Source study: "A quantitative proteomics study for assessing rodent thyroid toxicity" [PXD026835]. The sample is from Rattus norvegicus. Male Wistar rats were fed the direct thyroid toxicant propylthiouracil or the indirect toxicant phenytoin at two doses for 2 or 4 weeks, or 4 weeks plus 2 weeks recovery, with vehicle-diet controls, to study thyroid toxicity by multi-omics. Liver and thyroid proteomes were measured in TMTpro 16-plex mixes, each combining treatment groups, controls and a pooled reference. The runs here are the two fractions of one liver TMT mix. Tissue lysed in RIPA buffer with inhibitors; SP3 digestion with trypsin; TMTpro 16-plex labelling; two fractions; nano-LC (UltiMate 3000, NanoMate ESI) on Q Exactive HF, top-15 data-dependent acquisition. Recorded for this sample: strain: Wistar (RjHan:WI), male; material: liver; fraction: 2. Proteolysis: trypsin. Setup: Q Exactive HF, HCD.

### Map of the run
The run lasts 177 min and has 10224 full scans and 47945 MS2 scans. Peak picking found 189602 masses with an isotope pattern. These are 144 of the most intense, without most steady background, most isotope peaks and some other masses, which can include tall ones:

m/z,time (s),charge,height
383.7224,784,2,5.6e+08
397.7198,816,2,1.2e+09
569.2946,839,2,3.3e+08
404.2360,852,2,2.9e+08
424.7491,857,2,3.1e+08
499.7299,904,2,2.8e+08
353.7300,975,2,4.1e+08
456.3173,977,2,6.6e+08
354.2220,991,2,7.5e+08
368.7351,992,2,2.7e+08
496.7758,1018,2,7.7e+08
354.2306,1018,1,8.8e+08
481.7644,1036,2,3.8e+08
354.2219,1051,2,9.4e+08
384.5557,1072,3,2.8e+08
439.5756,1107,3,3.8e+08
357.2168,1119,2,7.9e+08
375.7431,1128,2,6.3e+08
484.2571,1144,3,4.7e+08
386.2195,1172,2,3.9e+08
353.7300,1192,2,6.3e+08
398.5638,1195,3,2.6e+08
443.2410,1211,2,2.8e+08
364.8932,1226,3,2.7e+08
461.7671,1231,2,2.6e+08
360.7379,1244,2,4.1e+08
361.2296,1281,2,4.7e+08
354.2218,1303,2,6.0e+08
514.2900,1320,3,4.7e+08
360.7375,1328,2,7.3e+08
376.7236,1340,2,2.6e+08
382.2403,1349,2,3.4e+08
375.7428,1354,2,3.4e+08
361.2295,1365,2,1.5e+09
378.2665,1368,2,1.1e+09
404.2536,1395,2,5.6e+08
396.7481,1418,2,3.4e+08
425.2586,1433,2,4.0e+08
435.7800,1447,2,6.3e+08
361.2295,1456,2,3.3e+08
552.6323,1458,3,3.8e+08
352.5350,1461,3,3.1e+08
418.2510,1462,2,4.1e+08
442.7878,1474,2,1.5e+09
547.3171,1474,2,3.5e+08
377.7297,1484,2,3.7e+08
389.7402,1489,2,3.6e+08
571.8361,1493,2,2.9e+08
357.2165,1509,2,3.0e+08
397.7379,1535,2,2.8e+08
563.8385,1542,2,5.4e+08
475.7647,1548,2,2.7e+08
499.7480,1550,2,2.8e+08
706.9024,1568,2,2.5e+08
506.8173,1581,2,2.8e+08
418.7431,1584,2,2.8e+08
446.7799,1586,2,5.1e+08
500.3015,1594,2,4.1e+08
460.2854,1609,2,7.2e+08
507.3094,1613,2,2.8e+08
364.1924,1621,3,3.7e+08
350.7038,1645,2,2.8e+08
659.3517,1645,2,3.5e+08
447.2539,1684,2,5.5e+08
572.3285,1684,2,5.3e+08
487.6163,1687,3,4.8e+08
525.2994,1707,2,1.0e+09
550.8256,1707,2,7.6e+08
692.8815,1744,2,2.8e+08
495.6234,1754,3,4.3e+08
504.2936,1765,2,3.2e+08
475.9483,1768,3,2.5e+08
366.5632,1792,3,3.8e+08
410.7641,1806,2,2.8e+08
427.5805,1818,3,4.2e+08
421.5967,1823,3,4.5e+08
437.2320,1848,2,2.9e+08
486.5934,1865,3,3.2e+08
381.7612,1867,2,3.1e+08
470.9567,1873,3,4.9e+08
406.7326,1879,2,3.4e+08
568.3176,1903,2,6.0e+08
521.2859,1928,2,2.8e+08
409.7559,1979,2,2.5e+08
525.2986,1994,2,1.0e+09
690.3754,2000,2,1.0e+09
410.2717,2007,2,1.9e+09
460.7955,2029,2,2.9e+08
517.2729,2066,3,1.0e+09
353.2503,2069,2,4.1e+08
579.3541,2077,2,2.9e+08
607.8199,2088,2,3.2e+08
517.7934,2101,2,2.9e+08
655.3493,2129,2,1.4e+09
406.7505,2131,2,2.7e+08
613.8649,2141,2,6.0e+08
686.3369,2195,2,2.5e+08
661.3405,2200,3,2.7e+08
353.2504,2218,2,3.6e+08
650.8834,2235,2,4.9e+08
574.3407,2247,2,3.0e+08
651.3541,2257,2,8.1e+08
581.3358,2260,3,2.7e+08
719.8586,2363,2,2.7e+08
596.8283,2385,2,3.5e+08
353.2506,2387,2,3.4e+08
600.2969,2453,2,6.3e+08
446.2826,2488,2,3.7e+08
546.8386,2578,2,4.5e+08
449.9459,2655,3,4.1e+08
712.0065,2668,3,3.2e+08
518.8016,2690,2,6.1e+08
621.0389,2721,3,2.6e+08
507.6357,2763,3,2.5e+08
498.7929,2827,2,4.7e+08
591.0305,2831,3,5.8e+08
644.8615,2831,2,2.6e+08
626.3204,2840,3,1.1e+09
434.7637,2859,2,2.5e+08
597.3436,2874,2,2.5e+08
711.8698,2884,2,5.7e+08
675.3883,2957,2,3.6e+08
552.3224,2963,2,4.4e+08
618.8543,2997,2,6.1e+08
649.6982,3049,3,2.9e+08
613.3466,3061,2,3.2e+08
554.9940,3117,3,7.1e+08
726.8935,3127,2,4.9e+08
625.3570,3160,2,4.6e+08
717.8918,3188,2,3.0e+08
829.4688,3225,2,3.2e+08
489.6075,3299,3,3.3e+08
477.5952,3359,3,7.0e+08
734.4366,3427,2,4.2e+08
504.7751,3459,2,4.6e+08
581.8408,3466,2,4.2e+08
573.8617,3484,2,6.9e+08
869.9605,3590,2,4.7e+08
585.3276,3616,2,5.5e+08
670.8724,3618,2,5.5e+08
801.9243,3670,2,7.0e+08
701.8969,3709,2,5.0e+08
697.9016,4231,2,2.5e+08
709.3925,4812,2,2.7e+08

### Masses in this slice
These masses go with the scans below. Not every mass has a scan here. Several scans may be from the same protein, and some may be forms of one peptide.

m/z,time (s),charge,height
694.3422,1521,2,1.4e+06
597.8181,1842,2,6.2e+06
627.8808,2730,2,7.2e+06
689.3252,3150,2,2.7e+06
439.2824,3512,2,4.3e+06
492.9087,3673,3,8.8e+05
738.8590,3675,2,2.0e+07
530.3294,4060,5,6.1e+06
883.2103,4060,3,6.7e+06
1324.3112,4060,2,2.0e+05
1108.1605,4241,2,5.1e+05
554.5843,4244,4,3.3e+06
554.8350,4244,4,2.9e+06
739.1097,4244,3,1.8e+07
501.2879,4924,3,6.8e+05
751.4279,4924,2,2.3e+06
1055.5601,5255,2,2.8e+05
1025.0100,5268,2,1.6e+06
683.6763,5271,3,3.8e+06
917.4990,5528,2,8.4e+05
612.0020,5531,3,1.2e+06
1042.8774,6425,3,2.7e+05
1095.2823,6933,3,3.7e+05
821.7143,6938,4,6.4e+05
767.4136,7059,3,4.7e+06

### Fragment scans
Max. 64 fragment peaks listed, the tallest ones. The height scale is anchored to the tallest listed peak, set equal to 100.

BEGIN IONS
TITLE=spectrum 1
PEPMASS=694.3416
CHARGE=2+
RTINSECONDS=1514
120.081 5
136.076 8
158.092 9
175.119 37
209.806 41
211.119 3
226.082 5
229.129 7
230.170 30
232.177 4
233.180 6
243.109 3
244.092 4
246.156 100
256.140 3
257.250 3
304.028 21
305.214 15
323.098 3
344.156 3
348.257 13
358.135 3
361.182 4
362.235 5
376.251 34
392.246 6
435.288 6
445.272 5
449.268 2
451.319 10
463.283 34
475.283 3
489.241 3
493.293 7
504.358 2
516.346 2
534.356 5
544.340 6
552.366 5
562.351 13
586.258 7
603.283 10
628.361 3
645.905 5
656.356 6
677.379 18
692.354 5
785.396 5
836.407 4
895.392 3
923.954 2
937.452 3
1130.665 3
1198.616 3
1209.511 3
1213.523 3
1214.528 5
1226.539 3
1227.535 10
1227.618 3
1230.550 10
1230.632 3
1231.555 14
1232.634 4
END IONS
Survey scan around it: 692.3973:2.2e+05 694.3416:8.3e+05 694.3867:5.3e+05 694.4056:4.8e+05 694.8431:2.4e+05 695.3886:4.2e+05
Best match: (tmtpro)-STYENQDAR, firm
From: Small ribosomal subunit protein mS39 (Ptcd3, A0A8I6ANU2)
Assignments: y1 175.119, y2 246.156, y3 361.182, y4 489.241, y5 603.283, y7 895.392, b1 392.246, b2 493.293, b3 656.356, b4 785.396, y1-NH3 158.092, y2-NH3 229.129, y3-NH3 344.156, y5-NH3 586.258, b2-H2O 475.283, a3 628.361, int. NQD 358.135, imm. Y 136.076, tag ion 305.214

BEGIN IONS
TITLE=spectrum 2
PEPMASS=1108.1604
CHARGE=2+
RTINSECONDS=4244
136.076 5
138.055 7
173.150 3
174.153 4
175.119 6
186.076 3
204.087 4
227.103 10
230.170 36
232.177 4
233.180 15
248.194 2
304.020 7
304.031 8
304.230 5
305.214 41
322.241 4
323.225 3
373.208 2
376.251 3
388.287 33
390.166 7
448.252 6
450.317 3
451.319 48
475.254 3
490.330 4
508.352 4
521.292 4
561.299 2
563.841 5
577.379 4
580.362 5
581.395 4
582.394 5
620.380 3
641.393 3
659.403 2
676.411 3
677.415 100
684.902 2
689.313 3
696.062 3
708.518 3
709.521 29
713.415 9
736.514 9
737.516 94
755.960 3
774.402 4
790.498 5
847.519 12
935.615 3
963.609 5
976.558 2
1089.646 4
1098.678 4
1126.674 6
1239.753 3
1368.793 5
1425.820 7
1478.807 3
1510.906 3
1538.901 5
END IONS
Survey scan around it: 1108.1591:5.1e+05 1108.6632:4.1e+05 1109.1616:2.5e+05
Best match: (tmtpro)-K(tmtpro)PEYLEGLPEK(tmtpro), firm
From: Glutathione S-transferase Mu 2 (Gstm2, P08010)
Assignments: y1 451.319, y2 580.362, y3 677.415, y4 790.498, y5 847.519, y6 976.558, y7 1089.646, y10 1478.807, b1 737.516, b3 963.609, b4 1126.674, b5 1239.753, b5^2 620.380, b6 1368.793, b6^2 684.902, b7 1425.820, b7^2 713.415, b8 1538.901, y3-H2O 659.403, a1 709.521, a3 935.615, a4 1098.678, a8 1510.906, int. PE 227.103, int. PEY 390.166, int. PEYLEG 689.313, imm. Y 136.076, tag ion 305.214

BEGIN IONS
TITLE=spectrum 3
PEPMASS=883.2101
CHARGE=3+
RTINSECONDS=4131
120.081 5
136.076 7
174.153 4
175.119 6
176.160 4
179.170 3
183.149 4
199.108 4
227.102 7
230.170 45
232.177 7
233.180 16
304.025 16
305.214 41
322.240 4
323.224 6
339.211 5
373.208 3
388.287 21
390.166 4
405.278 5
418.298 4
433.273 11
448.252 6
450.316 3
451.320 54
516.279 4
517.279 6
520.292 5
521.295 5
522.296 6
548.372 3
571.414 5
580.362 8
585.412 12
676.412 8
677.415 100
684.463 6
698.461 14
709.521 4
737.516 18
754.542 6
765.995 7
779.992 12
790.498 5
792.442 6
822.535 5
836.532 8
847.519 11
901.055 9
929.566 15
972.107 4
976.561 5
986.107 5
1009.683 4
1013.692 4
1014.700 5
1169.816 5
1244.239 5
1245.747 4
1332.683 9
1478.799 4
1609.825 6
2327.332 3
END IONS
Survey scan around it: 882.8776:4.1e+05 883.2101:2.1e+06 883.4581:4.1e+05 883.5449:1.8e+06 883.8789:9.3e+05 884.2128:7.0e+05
Relative to scan 2, the neutral mass is about 432.30 Da heavier. Recurring here: that scan's b1, y1, y2, y3, y4, y5, y6 and y10. Shifted by that mass, divided by the ion's charge: that scan's b5^2 to 836.532 (b6^2 here), b6^2 to 901.055 (b7^2 here), b7^2 to 929.566 (b8^2 here).
Best match: (tmtpro)-K(tmtpro)K(tmtpro)PEYLEGLPEK(tmtpro), firm
From: Glutathione S-transferase Mu 2 (Gstm2, P08010)
Assignments: y1 451.320, y2 580.362, y3 677.415, y3^2 339.211, y4 790.498, y5 847.519, y6 976.561, y10 1478.799, b1 737.516, b2 1169.816, b2^2 585.412, b4^2 698.461, b5^2 779.992, b6^2 836.532, b7^2 901.055, b8^2 929.566, b9^2 986.107, a1 709.521, int. PE-CO 199.108, int. PE 227.102, int. PEY 390.166, imm. Y 136.076, tag ion 305.214

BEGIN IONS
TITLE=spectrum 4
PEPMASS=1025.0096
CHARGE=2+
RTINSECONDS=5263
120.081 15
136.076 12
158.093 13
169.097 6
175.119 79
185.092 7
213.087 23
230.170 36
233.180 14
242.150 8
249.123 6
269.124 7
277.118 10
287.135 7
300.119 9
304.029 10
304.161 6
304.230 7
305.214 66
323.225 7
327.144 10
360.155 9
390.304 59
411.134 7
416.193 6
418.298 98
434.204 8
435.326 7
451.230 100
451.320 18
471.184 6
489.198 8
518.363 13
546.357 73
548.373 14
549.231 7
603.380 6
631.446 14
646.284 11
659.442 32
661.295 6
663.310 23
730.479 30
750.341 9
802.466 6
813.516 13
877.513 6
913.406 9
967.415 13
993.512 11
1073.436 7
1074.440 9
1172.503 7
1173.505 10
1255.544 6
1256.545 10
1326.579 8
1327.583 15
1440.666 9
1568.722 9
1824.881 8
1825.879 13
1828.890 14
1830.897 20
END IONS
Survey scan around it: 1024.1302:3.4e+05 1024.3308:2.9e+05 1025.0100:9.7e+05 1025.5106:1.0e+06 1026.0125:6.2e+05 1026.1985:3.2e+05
Best match: (tmtpro)-LQLAM(ox)VC(cam)YSPDFER, firm
From: Glutathione S-transferase Mu 2 (Gstm2, P08010)
Assignments: y1 175.119, y2 304.161, y3 451.230, y5 663.310, y6 750.341, y7 913.406, y8 1073.436, y9 1172.503, b1 418.298, b2 546.357, b3 659.442, b4 730.479, b5 877.513, y1-NH3 158.093, y2-NH3 287.135, y3-NH3 434.204, y4-NH3 549.231, y5-NH3 646.284, y10-CH4SO 1255.544, y11-CH4SO 1326.579, b5-CH4SO 813.516, a1 390.304, a2 518.363, a3 631.446, int. SP 185.092, int. PD 213.087, int. QL 242.150, int. FE-CO 249.123, int. FE 277.118, int. SPD 300.119, int. PDF 360.155, int. C(cam)YS 411.134, int. PDFE 489.198, imm. F 120.081, imm. Y 136.076, tag ion 305.214, y8 13C 1074.440, y9 13C 1173.505

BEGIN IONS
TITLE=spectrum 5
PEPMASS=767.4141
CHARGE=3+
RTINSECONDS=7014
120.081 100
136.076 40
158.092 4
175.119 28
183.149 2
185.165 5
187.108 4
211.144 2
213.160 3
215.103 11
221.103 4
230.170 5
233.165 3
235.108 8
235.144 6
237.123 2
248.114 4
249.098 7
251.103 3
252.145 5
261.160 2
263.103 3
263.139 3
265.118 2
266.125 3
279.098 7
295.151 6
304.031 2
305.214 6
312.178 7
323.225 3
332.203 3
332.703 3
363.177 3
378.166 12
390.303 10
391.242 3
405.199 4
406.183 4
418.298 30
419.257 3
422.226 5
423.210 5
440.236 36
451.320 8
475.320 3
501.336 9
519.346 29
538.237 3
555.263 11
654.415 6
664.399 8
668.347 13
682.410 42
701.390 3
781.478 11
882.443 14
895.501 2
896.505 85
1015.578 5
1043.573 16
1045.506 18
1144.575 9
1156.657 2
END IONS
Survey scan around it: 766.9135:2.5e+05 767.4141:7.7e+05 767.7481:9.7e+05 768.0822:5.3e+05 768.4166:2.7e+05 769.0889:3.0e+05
Best match: (tmtpro)-ITYVDFLVYDVLDQHR, firm
From: Glutathione S-transferase Mu 2 (Gstm2, P08010)
Assignments: y1 175.119, y2 312.178, y3 440.236, y4 555.263, y5 668.347, y7 882.443, y8 1045.506, y9 1144.575, b1 418.298, b2 519.346, b3 682.410, b4 781.478, b5 896.505, b6 1043.573, b7 1156.657, y1-NH3 158.092, y2-NH3 295.151, y3-H2O 422.226, y3-NH3 423.210, y4-NH3 538.237, b2-H2O 501.336, b3-H2O 664.399, a1 390.303, a3 654.415, a6 1015.578, int. LV-CO 185.165, int. VD-CO 187.108, int. LV 213.160, int. VD 215.103, int. FL-CO 233.165, int. DF-CO 235.108, int. YV-CO 235.144, int. TY-CO 237.123, int. YD-CO 251.103, int. FL 261.160, int. DF 263.103, int. YV 263.139, int. TY 265.118, int. QH 266.125, int. YD 279.098, int. YVD 378.166, imm. F 120.081, imm. Y 136.076, tag ion 305.214

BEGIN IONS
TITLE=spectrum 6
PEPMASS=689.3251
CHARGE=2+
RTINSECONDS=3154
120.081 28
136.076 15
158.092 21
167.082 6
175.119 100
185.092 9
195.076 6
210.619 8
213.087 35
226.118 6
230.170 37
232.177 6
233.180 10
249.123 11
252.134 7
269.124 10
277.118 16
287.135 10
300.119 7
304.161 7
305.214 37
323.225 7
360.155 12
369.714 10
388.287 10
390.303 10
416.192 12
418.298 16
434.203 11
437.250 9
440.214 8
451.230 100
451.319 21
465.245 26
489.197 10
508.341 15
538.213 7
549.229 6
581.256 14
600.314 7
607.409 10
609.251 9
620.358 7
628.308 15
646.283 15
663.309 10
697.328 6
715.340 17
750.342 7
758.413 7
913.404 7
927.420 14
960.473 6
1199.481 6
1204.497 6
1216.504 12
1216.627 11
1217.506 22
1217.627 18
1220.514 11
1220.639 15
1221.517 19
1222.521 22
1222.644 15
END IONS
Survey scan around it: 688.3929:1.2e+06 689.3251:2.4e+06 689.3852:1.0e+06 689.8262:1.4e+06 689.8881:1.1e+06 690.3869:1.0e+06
Relative to scan 4, this peptide measures about 671.37 Da lighter. The peaks in common include that scan's y1, y2, y3, y5, y6 and y7.
Best match: (tmtpro)-C(cam)YSPDFER, firm
From: Glutathione S-transferase Mu 2 (Gstm2, P08010)
Assignments: y1 175.119, y2 304.161, y3 451.230, y5 663.309, y6 750.342, y7 913.404, b1 465.245, b2 628.308, b3 715.340, b5 927.420, y1-NH3 158.092, y2-NH3 287.135, y3-NH3 434.203, y4-NH3 549.229, y5-NH3 646.283, b3-H2O 697.328, a1 437.250, a2 600.314, int. SP-H2O 167.082, int. SP 185.092, int. PD 213.087, int. FE-CO 249.123, int. FE 277.118, int. SPD 300.119, int. PDF 360.155, int. PDFE 489.197, imm. F 120.081, imm. Y 136.076, tag ion 305.214

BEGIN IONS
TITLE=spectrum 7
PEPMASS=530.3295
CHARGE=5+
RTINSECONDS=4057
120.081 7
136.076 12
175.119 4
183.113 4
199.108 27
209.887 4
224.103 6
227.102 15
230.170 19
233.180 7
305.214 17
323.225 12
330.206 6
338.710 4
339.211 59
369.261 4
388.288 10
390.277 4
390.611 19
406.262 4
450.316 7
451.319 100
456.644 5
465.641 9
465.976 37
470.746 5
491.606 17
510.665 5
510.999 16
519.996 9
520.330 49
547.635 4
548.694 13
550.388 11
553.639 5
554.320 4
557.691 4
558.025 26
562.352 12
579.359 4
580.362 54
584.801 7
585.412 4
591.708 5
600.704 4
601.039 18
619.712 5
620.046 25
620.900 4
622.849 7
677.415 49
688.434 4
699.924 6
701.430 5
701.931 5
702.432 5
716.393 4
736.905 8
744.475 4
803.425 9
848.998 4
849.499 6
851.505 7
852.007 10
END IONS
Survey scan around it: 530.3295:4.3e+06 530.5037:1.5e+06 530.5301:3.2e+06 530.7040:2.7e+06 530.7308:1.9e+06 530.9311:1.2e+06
Same neutral mass as scan 3, in a different charge state. Shared peaks include that scan's b2^2, y1, y2, y3 and y3^2.
Best match: (tmtpro)-K(tmtpro)K(tmtpro)PEYLEGLPEK(tmtpro), firm
From: Glutathione S-transferase Mu 2 (Gstm2, P08010)
Assignments: y1 451.319, y2 580.362, y3 677.415, y3^2 339.211, b1^2 369.261, b2^2 585.412, b2^3 390.611, b4^3 465.976, b5^3 520.330, b6^3 558.025, b7^3 601.039, b8^3 620.046, y2-H2O 562.352, y3-H2O^2 330.206, int. PE-CO 199.108, int. PE 227.102, imm. Y 136.076, tag ion 305.214

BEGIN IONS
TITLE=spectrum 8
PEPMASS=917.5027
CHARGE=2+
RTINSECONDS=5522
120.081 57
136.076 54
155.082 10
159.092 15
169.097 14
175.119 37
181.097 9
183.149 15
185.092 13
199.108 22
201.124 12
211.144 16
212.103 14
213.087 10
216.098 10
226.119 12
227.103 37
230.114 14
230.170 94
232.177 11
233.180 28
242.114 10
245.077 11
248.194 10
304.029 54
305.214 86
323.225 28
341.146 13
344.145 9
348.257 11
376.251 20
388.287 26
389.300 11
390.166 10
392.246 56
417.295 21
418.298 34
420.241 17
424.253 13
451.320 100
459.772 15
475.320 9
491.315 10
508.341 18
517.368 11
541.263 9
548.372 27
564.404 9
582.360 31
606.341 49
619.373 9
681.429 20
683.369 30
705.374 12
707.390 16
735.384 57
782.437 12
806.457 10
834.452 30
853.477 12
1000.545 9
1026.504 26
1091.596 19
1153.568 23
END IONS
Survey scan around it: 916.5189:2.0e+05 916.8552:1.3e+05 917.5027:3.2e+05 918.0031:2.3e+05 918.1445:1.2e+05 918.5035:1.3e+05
Best match: (tmtpro)-SVDEVFGDVMK(tmtpro), firm
From: UMP-CMP kinase (Cmpk1, Q4KM73)
Assignments: y1 451.320, y2 582.360, y3 681.429, y5 853.477, y6 1000.545, b1 392.246, b2 491.315, b3 606.341, b4 735.384, b5 834.452, b8 1153.568, a4 707.390, a5 806.457, int. VDE 344.145, imm. F 120.081, tag ion 305.214

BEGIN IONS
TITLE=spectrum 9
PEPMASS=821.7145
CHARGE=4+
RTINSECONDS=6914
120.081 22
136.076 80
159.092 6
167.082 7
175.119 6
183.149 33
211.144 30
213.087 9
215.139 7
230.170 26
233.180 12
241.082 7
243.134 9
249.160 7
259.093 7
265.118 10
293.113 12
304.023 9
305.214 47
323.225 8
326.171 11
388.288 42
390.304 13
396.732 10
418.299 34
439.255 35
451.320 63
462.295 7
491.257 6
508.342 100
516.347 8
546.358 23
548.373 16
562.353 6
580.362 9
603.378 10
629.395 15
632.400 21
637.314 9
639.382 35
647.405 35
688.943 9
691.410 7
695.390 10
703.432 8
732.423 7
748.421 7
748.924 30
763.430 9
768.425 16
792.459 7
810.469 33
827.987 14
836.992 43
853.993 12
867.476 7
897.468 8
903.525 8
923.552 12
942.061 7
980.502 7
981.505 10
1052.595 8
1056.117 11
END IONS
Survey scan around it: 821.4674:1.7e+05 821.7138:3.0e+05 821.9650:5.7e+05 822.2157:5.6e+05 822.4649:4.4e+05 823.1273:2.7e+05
Best match: (tmtpro)-IQTYLESTK(tmtpro)PIIDLYEEMGK(tmtpro), firm
From: UMP-CMP kinase (Cmpk1, Q4KM73)
Assignments: y1 451.320, y2 508.342, y3 639.382, y4 768.425, y5 897.468, b1 418.299, b2 546.358, b3 647.405, b4 810.469, b5 923.552, b6 1052.595, b9^2 836.992, b11^2 942.061, b13^2 1056.117, b3-H2O 629.395, b4-H2O 792.459, b9-H2O^2 827.987, a1 390.304, int. PI-CO 183.149, int. PI 211.144, int. LE-CO 215.139, int. EE-H2O 241.082, int. LE 243.134, int. EE 259.093, int. TY 265.118, int. YE 293.113, int. PIID 439.255, imm. Y 136.076, tag ion 305.214

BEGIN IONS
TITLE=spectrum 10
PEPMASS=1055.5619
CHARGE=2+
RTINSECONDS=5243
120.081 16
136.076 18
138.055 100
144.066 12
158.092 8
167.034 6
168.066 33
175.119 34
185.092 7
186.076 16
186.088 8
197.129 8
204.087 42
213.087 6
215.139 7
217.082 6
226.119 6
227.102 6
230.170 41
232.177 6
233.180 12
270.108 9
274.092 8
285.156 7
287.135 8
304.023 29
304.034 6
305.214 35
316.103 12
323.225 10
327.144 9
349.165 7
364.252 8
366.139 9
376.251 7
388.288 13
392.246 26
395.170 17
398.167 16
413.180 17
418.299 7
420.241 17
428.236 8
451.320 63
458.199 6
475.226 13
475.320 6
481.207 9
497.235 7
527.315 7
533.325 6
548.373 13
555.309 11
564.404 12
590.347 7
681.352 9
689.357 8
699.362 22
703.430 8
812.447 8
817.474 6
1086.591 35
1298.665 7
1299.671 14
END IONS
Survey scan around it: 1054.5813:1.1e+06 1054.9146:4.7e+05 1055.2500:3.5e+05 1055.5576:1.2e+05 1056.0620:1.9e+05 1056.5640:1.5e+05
Best match: unassigned

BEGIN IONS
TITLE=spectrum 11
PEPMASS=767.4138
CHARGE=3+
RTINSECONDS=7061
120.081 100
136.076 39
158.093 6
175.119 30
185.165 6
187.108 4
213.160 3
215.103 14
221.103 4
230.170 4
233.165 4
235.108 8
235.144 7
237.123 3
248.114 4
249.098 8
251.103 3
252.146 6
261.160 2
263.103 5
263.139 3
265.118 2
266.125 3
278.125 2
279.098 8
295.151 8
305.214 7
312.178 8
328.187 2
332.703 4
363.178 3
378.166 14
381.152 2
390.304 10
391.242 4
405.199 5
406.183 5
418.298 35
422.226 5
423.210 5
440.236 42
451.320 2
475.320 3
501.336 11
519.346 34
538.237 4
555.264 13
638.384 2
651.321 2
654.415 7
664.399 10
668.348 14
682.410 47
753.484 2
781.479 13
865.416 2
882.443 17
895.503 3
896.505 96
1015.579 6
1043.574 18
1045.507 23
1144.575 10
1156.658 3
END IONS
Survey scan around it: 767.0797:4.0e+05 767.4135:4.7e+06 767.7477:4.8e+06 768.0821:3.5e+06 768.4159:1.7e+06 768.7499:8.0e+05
The same precursor as scan 5. Recurring here: that scan's y1, y2, y3, y4, y5, y7, y8 and y9.
Best match: (tmtpro)-ITYVDFLVYDVLDQHR, firm
From: Glutathione S-transferase Mu 2 (Gstm2, P08010)
Assignments: y1 175.119, y2 312.178, y3 440.236, y4 555.264, y5 668.348, y7 882.443, y8 1045.507, y9 1144.575, b1 418.298, b2 519.346, b3 682.410, b4 781.479, b5 896.505, b6 1043.574, b7 1156.658, y1-NH3 158.093, y2-NH3 295.151, y3-H2O 422.226, y3-NH3 423.210, y4-NH3 538.237, y5-NH3 651.321, y7-NH3 865.416, b2-H2O 501.336, b3-H2O 664.399, a1 390.304, a3 654.415, a4 753.484, a6 1015.579, int. LV-CO 185.165, int. VD-CO 187.108, int. LV 213.160, int. VD 215.103, int. FL-CO 233.165, int. DF-CO 235.108, int. YV-CO 235.144, int. TY-CO 237.123, int. YD-CO 251.103, int. FL 261.160, int. DF 263.103, int. YV 263.139, int. TY 265.118, int. QH 266.125, int. YD 279.098, int. DVL 328.187, int. YVD 378.166, int. DQH 381.152, imm. F 120.081, imm. Y 136.076, tag ion 305.214

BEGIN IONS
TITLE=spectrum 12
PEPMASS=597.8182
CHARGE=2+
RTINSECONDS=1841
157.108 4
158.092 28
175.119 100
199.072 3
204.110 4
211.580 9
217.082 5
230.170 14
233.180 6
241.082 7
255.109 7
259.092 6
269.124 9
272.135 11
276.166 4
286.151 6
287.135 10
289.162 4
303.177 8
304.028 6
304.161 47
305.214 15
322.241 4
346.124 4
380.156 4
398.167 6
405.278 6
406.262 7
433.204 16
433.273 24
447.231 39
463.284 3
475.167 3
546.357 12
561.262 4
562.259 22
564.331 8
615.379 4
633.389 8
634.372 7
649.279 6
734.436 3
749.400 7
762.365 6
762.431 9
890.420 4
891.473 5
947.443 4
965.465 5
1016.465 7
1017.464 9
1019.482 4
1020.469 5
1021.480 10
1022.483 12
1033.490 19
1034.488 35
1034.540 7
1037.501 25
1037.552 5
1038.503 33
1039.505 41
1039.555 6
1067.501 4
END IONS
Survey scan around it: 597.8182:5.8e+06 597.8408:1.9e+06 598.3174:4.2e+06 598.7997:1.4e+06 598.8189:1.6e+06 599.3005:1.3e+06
Best match: (tmtpro)-QLSEEER, firm
From: ER membrane protein complex subunit 10 (Emc10, Q6AYH6) (or a close relative)
Assignments: y1 175.119, y2 304.161, y3 433.204, y5 649.279, y6 762.365, b1 433.273, b2 546.357, b3 633.389, b4 762.431, b5 891.473, y1-H2O 157.108, y1-NH3 158.092, y2-H2O 286.151, y2-NH3 287.135, b3-H2O 615.379, a1 405.278, a4 734.436, int. SEE 346.124, int. SEEE 475.167, tag ion 305.214

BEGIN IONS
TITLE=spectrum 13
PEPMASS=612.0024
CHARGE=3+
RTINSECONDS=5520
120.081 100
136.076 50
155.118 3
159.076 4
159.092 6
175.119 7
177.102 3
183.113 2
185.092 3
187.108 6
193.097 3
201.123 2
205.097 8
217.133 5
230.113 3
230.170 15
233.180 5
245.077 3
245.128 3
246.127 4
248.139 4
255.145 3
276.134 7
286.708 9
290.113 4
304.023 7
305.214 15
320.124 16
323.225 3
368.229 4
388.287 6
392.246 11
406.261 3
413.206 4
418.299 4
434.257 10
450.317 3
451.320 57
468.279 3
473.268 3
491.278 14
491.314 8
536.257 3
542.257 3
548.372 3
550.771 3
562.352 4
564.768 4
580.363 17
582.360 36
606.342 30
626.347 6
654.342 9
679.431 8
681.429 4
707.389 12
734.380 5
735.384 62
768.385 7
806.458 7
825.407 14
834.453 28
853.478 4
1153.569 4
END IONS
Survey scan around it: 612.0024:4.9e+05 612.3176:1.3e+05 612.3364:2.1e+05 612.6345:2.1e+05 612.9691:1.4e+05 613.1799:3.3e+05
The same neutral mass as scan 8, in a different charge state and at about the same time. Recurring here: that scan's b3, b4, b5, b8, y1, y2, y3 and y5.
Best match: (tmtpro)-SVDEVFGDVMK(tmtpro), firm
From: UMP-CMP kinase (Cmpk1, Q4KM73)
Assignments: y1 451.320, y2 582.360, y3 681.429, y5 853.478, b1 392.246, b2 491.314, b3 606.342, b4 735.384, b5 834.453, b8 1153.569, a4 707.389, a5 806.458, int. FG-CO 177.102, int. FG 205.097, int. DE 245.077, int. FGD 320.124, imm. F 120.081, tag ion 305.214

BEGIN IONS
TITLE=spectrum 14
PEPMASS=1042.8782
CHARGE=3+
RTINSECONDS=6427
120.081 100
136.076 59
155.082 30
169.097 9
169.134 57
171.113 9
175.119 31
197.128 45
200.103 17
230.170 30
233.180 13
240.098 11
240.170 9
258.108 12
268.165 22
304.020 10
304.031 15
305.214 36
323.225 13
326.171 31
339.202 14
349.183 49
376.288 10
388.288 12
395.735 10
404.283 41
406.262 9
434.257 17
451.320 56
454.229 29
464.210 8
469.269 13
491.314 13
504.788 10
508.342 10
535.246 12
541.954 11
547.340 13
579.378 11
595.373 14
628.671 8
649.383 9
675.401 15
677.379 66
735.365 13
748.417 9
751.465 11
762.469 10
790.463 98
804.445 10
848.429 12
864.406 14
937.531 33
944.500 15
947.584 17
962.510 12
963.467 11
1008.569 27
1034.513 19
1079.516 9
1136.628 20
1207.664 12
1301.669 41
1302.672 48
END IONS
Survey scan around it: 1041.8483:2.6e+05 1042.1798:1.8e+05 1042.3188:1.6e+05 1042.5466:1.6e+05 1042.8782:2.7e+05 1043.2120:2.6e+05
Best match: (tmtpro)-VSGELFAQAPVEQYPGIAVETVADSSR with an M+2 precursor, firm
From: Adaptin ear-binding coat-associated protein 1 (Necap1, P69682)
Assignments: y1 175.119, y3 349.183, y4 464.210, y5 535.246, y7 735.365, y8 864.406, y9 963.467, y10 1034.513, y13 1301.669, b1 404.283, b2 491.314, b4 677.379, b5 790.463, b6 937.531, b7 1008.569, b8 1136.628, b9 1207.664, a1 376.288, a4 649.383, a5 762.469, int. PG 155.082, int. AP 169.097, int. PV-CO 169.134, int. GI 171.113, int. PV 197.128, int. AQ 200.103, int. EQ-H2O 240.098, int. EQ 258.108, int. APV 268.165, int. PVE 326.171, int. PGIA 339.202, int. PVEQ 454.229, imm. F 120.081, imm. Y 136.076, tag ion 305.214, y13 13C 1302.672

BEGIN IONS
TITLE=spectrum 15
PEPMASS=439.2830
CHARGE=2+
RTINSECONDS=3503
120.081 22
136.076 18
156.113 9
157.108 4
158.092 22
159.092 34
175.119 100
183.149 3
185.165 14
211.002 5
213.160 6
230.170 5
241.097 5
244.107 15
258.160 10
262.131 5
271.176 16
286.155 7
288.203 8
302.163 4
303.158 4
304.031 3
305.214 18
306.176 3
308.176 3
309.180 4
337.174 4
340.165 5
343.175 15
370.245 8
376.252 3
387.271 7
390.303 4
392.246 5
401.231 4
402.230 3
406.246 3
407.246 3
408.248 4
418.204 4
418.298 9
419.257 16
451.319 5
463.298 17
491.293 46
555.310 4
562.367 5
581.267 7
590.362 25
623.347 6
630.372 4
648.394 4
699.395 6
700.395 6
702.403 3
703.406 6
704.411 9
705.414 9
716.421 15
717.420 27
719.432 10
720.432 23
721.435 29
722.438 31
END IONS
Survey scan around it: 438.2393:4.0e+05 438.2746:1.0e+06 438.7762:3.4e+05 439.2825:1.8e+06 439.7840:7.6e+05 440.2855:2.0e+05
Best match: unassigned

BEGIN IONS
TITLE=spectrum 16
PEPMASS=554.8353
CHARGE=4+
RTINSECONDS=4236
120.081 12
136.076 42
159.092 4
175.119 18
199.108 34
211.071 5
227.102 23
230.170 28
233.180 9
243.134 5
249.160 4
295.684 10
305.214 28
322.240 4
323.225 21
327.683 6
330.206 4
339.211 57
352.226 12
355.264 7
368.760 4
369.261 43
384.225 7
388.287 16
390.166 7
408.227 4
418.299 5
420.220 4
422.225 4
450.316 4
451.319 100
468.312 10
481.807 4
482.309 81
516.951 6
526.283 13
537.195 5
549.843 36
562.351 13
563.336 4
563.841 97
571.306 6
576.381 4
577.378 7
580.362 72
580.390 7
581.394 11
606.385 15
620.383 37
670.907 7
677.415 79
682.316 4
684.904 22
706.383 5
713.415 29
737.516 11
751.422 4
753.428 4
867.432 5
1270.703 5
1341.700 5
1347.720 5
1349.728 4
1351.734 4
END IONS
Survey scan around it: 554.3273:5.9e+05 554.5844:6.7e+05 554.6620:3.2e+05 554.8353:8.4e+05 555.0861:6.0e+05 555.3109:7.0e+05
Best match: (tmtpro)-K(tmtpro)PEYLEGLPEK(tmtpro) with an M+1 precursor, firm
From: Glutathione S-transferase Mu 2 (Gstm2, P08010)
Assignments: y1 451.319, y2 580.362, y3 677.415, y3^2 339.211, b1 737.516, b1^2 369.261, b3^2 482.309, b4^2 563.841, b5^2 620.383, b6^2 684.904, b7^2 713.415, y2-H2O 562.351, y2-NH3 563.336, y3-H2O^2 330.206, int. PE-CO 199.108, int. PE 227.102, int. LE 243.134, int. PEY 390.166, imm. Y 136.076, tag ion 305.214

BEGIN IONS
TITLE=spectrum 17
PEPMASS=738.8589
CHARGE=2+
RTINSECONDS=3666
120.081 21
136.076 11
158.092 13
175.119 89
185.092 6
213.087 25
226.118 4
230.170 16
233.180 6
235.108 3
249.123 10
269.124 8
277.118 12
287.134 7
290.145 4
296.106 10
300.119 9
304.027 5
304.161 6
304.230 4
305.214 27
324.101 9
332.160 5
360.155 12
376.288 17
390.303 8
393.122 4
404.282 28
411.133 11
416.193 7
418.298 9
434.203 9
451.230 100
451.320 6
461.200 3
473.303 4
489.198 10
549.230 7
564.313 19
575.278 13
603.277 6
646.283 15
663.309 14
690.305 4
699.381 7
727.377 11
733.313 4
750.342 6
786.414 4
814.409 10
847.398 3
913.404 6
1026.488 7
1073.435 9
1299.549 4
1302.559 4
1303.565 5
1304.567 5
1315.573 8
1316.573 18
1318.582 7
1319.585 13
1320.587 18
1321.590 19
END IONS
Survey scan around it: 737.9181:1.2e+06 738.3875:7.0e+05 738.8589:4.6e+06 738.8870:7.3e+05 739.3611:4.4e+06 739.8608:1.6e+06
Relative to scan 6, the neutral mass is about 99.07 Da heavier. Recurring here: that scan's y1, y2, y3, y5, y6 and y7. Moved by the same mass: that scan's b1 to 564.313 (b2 here), b2 to 727.377 (b3 here), b3 to 814.409 (b4 here), b5 to 1026.488 (b6 here).
Best match: (tmtpro)-VC(cam)YSPDFER, firm
From: Glutathione S-transferase Mu 2 (Gstm2, P08010)
Assignments: y1 175.119, y2 304.161, y3 451.230, y5 663.309, y5^2 332.160, y6 750.342, y7 913.404, y8 1073.435, b1 404.282, b2 564.313, b3 727.377, b4 814.409, b6 1026.488, y1-NH3 158.092, y2-NH3 287.134, y3-NH3 434.203, y4-NH3 549.230, y5-NH3 646.283, y6-NH3 733.313, a1 376.288, a3 699.381, a4 786.414, int. SP 185.092, int. PD 213.087, int. FE-CO 249.123, int. FE 277.118, int. C(cam)Y-CO 296.106, int. SPD 300.119, int. C(cam)Y 324.101, int. PDF 360.155, int. C(cam)YS-H2O 393.122, int. C(cam)YS 411.133, int. PDFE 489.198, imm. F 120.081, imm. Y 136.076, tag ion 305.214

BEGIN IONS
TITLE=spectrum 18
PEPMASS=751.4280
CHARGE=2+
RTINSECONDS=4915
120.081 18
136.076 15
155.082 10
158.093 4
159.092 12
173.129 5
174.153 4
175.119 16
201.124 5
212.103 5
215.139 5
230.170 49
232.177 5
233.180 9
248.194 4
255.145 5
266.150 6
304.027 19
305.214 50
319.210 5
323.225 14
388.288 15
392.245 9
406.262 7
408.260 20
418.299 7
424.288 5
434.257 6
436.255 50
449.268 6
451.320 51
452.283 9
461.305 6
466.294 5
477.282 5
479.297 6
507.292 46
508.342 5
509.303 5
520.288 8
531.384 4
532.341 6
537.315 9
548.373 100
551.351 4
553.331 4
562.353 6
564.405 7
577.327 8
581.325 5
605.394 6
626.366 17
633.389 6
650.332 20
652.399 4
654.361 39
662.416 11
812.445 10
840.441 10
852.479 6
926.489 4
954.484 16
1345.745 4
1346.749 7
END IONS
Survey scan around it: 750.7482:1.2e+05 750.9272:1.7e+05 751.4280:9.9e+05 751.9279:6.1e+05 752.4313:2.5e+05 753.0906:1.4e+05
Best match: (tmtpro)-MAFWNPK(tmtpro), firm
From: Glutathione S-transferase Mu 2 (Gstm2, P08010)
Assignments: y1 451.320, y2 548.373, y3 662.416, b1 436.255, b2 507.292, b3 654.361, b4 840.441, b5 954.484, a1 408.260, a2 479.297, a3 626.366, a4 812.445, a5 926.489, int. NP 212.103, imm. F 120.081, imm. W 159.092, tag ion 305.214

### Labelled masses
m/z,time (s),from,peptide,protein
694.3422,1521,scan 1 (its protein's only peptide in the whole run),(tmtpro)-STYENQDAR,Ptcd3 (rests on one peptide)
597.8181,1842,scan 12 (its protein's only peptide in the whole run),(tmtpro)-QLSEEER,Emc10 (or a close relative) (rests on one peptide)
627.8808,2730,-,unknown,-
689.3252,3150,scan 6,(tmtpro)-C(cam)YSPDFER,Gstm2
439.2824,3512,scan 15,unknown,-
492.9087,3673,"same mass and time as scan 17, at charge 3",(tmtpro)-VC(cam)YSPDFER,Gstm2
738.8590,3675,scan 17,(tmtpro)-VC(cam)YSPDFER,Gstm2
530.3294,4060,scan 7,(tmtpro)-K(tmtpro)K(tmtpro)PEYLEGLPEK(tmtpro),Gstm2
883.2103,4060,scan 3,(tmtpro)-K(tmtpro)K(tmtpro)PEYLEGLPEK(tmtpro),Gstm2
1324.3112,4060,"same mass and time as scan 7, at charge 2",(tmtpro)-K(tmtpro)K(tmtpro)PEYLEGLPEK(tmtpro),Gstm2
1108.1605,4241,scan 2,(tmtpro)-K(tmtpro)PEYLEGLPEK(tmtpro),Gstm2
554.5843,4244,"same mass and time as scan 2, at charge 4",(tmtpro)-K(tmtpro)PEYLEGLPEK(tmtpro),Gstm2
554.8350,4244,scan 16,(tmtpro)-K(tmtpro)PEYLEGLPEK(tmtpro) with an M+1 precursor,Gstm2
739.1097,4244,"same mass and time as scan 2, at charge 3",(tmtpro)-K(tmtpro)PEYLEGLPEK(tmtpro),Gstm2
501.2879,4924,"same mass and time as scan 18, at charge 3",(tmtpro)-MAFWNPK(tmtpro),Gstm2
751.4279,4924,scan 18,(tmtpro)-MAFWNPK(tmtpro),Gstm2
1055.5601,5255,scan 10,unknown,-
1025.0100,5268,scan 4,(tmtpro)-LQLAM(ox)VC(cam)YSPDFER,Gstm2
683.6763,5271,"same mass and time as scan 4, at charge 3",(tmtpro)-LQLAM(ox)VC(cam)YSPDFER,Gstm2
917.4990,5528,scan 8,(tmtpro)-SVDEVFGDVMK(tmtpro),Cmpk1
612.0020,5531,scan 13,(tmtpro)-SVDEVFGDVMK(tmtpro),Cmpk1
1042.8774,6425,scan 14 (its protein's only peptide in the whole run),(tmtpro)-VSGELFAQAPVEQYPGIAVETVADSSR with an M+2 precursor,Necap1 (rests on one peptide)
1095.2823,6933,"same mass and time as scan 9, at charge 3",(tmtpro)-IQTYLESTK(tmtpro)PIIDLYEEMGK(tmtpro),Cmpk1
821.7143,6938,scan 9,(tmtpro)-IQTYLESTK(tmtpro)PIIDLYEEMGK(tmtpro),Cmpk1
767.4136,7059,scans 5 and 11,(tmtpro)-ITYVDFLVYDVLDQHR,Gstm2

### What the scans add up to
- Scans 2, 3, 4, 5, 6, 7, 11, 16, 17 and 18: 7 peptides of Glutathione S-transferase Mu 2 (Gstm2, P08010). These scans cover residues 109-134, 153-168 and 212-218 of its 218 residues.
- Scans 8, 9 and 13: 2 peptides of UMP-CMP kinase (Cmpk1, Q4KM73). These scans cover residues 152-171 and 180-190 of its 196 residues.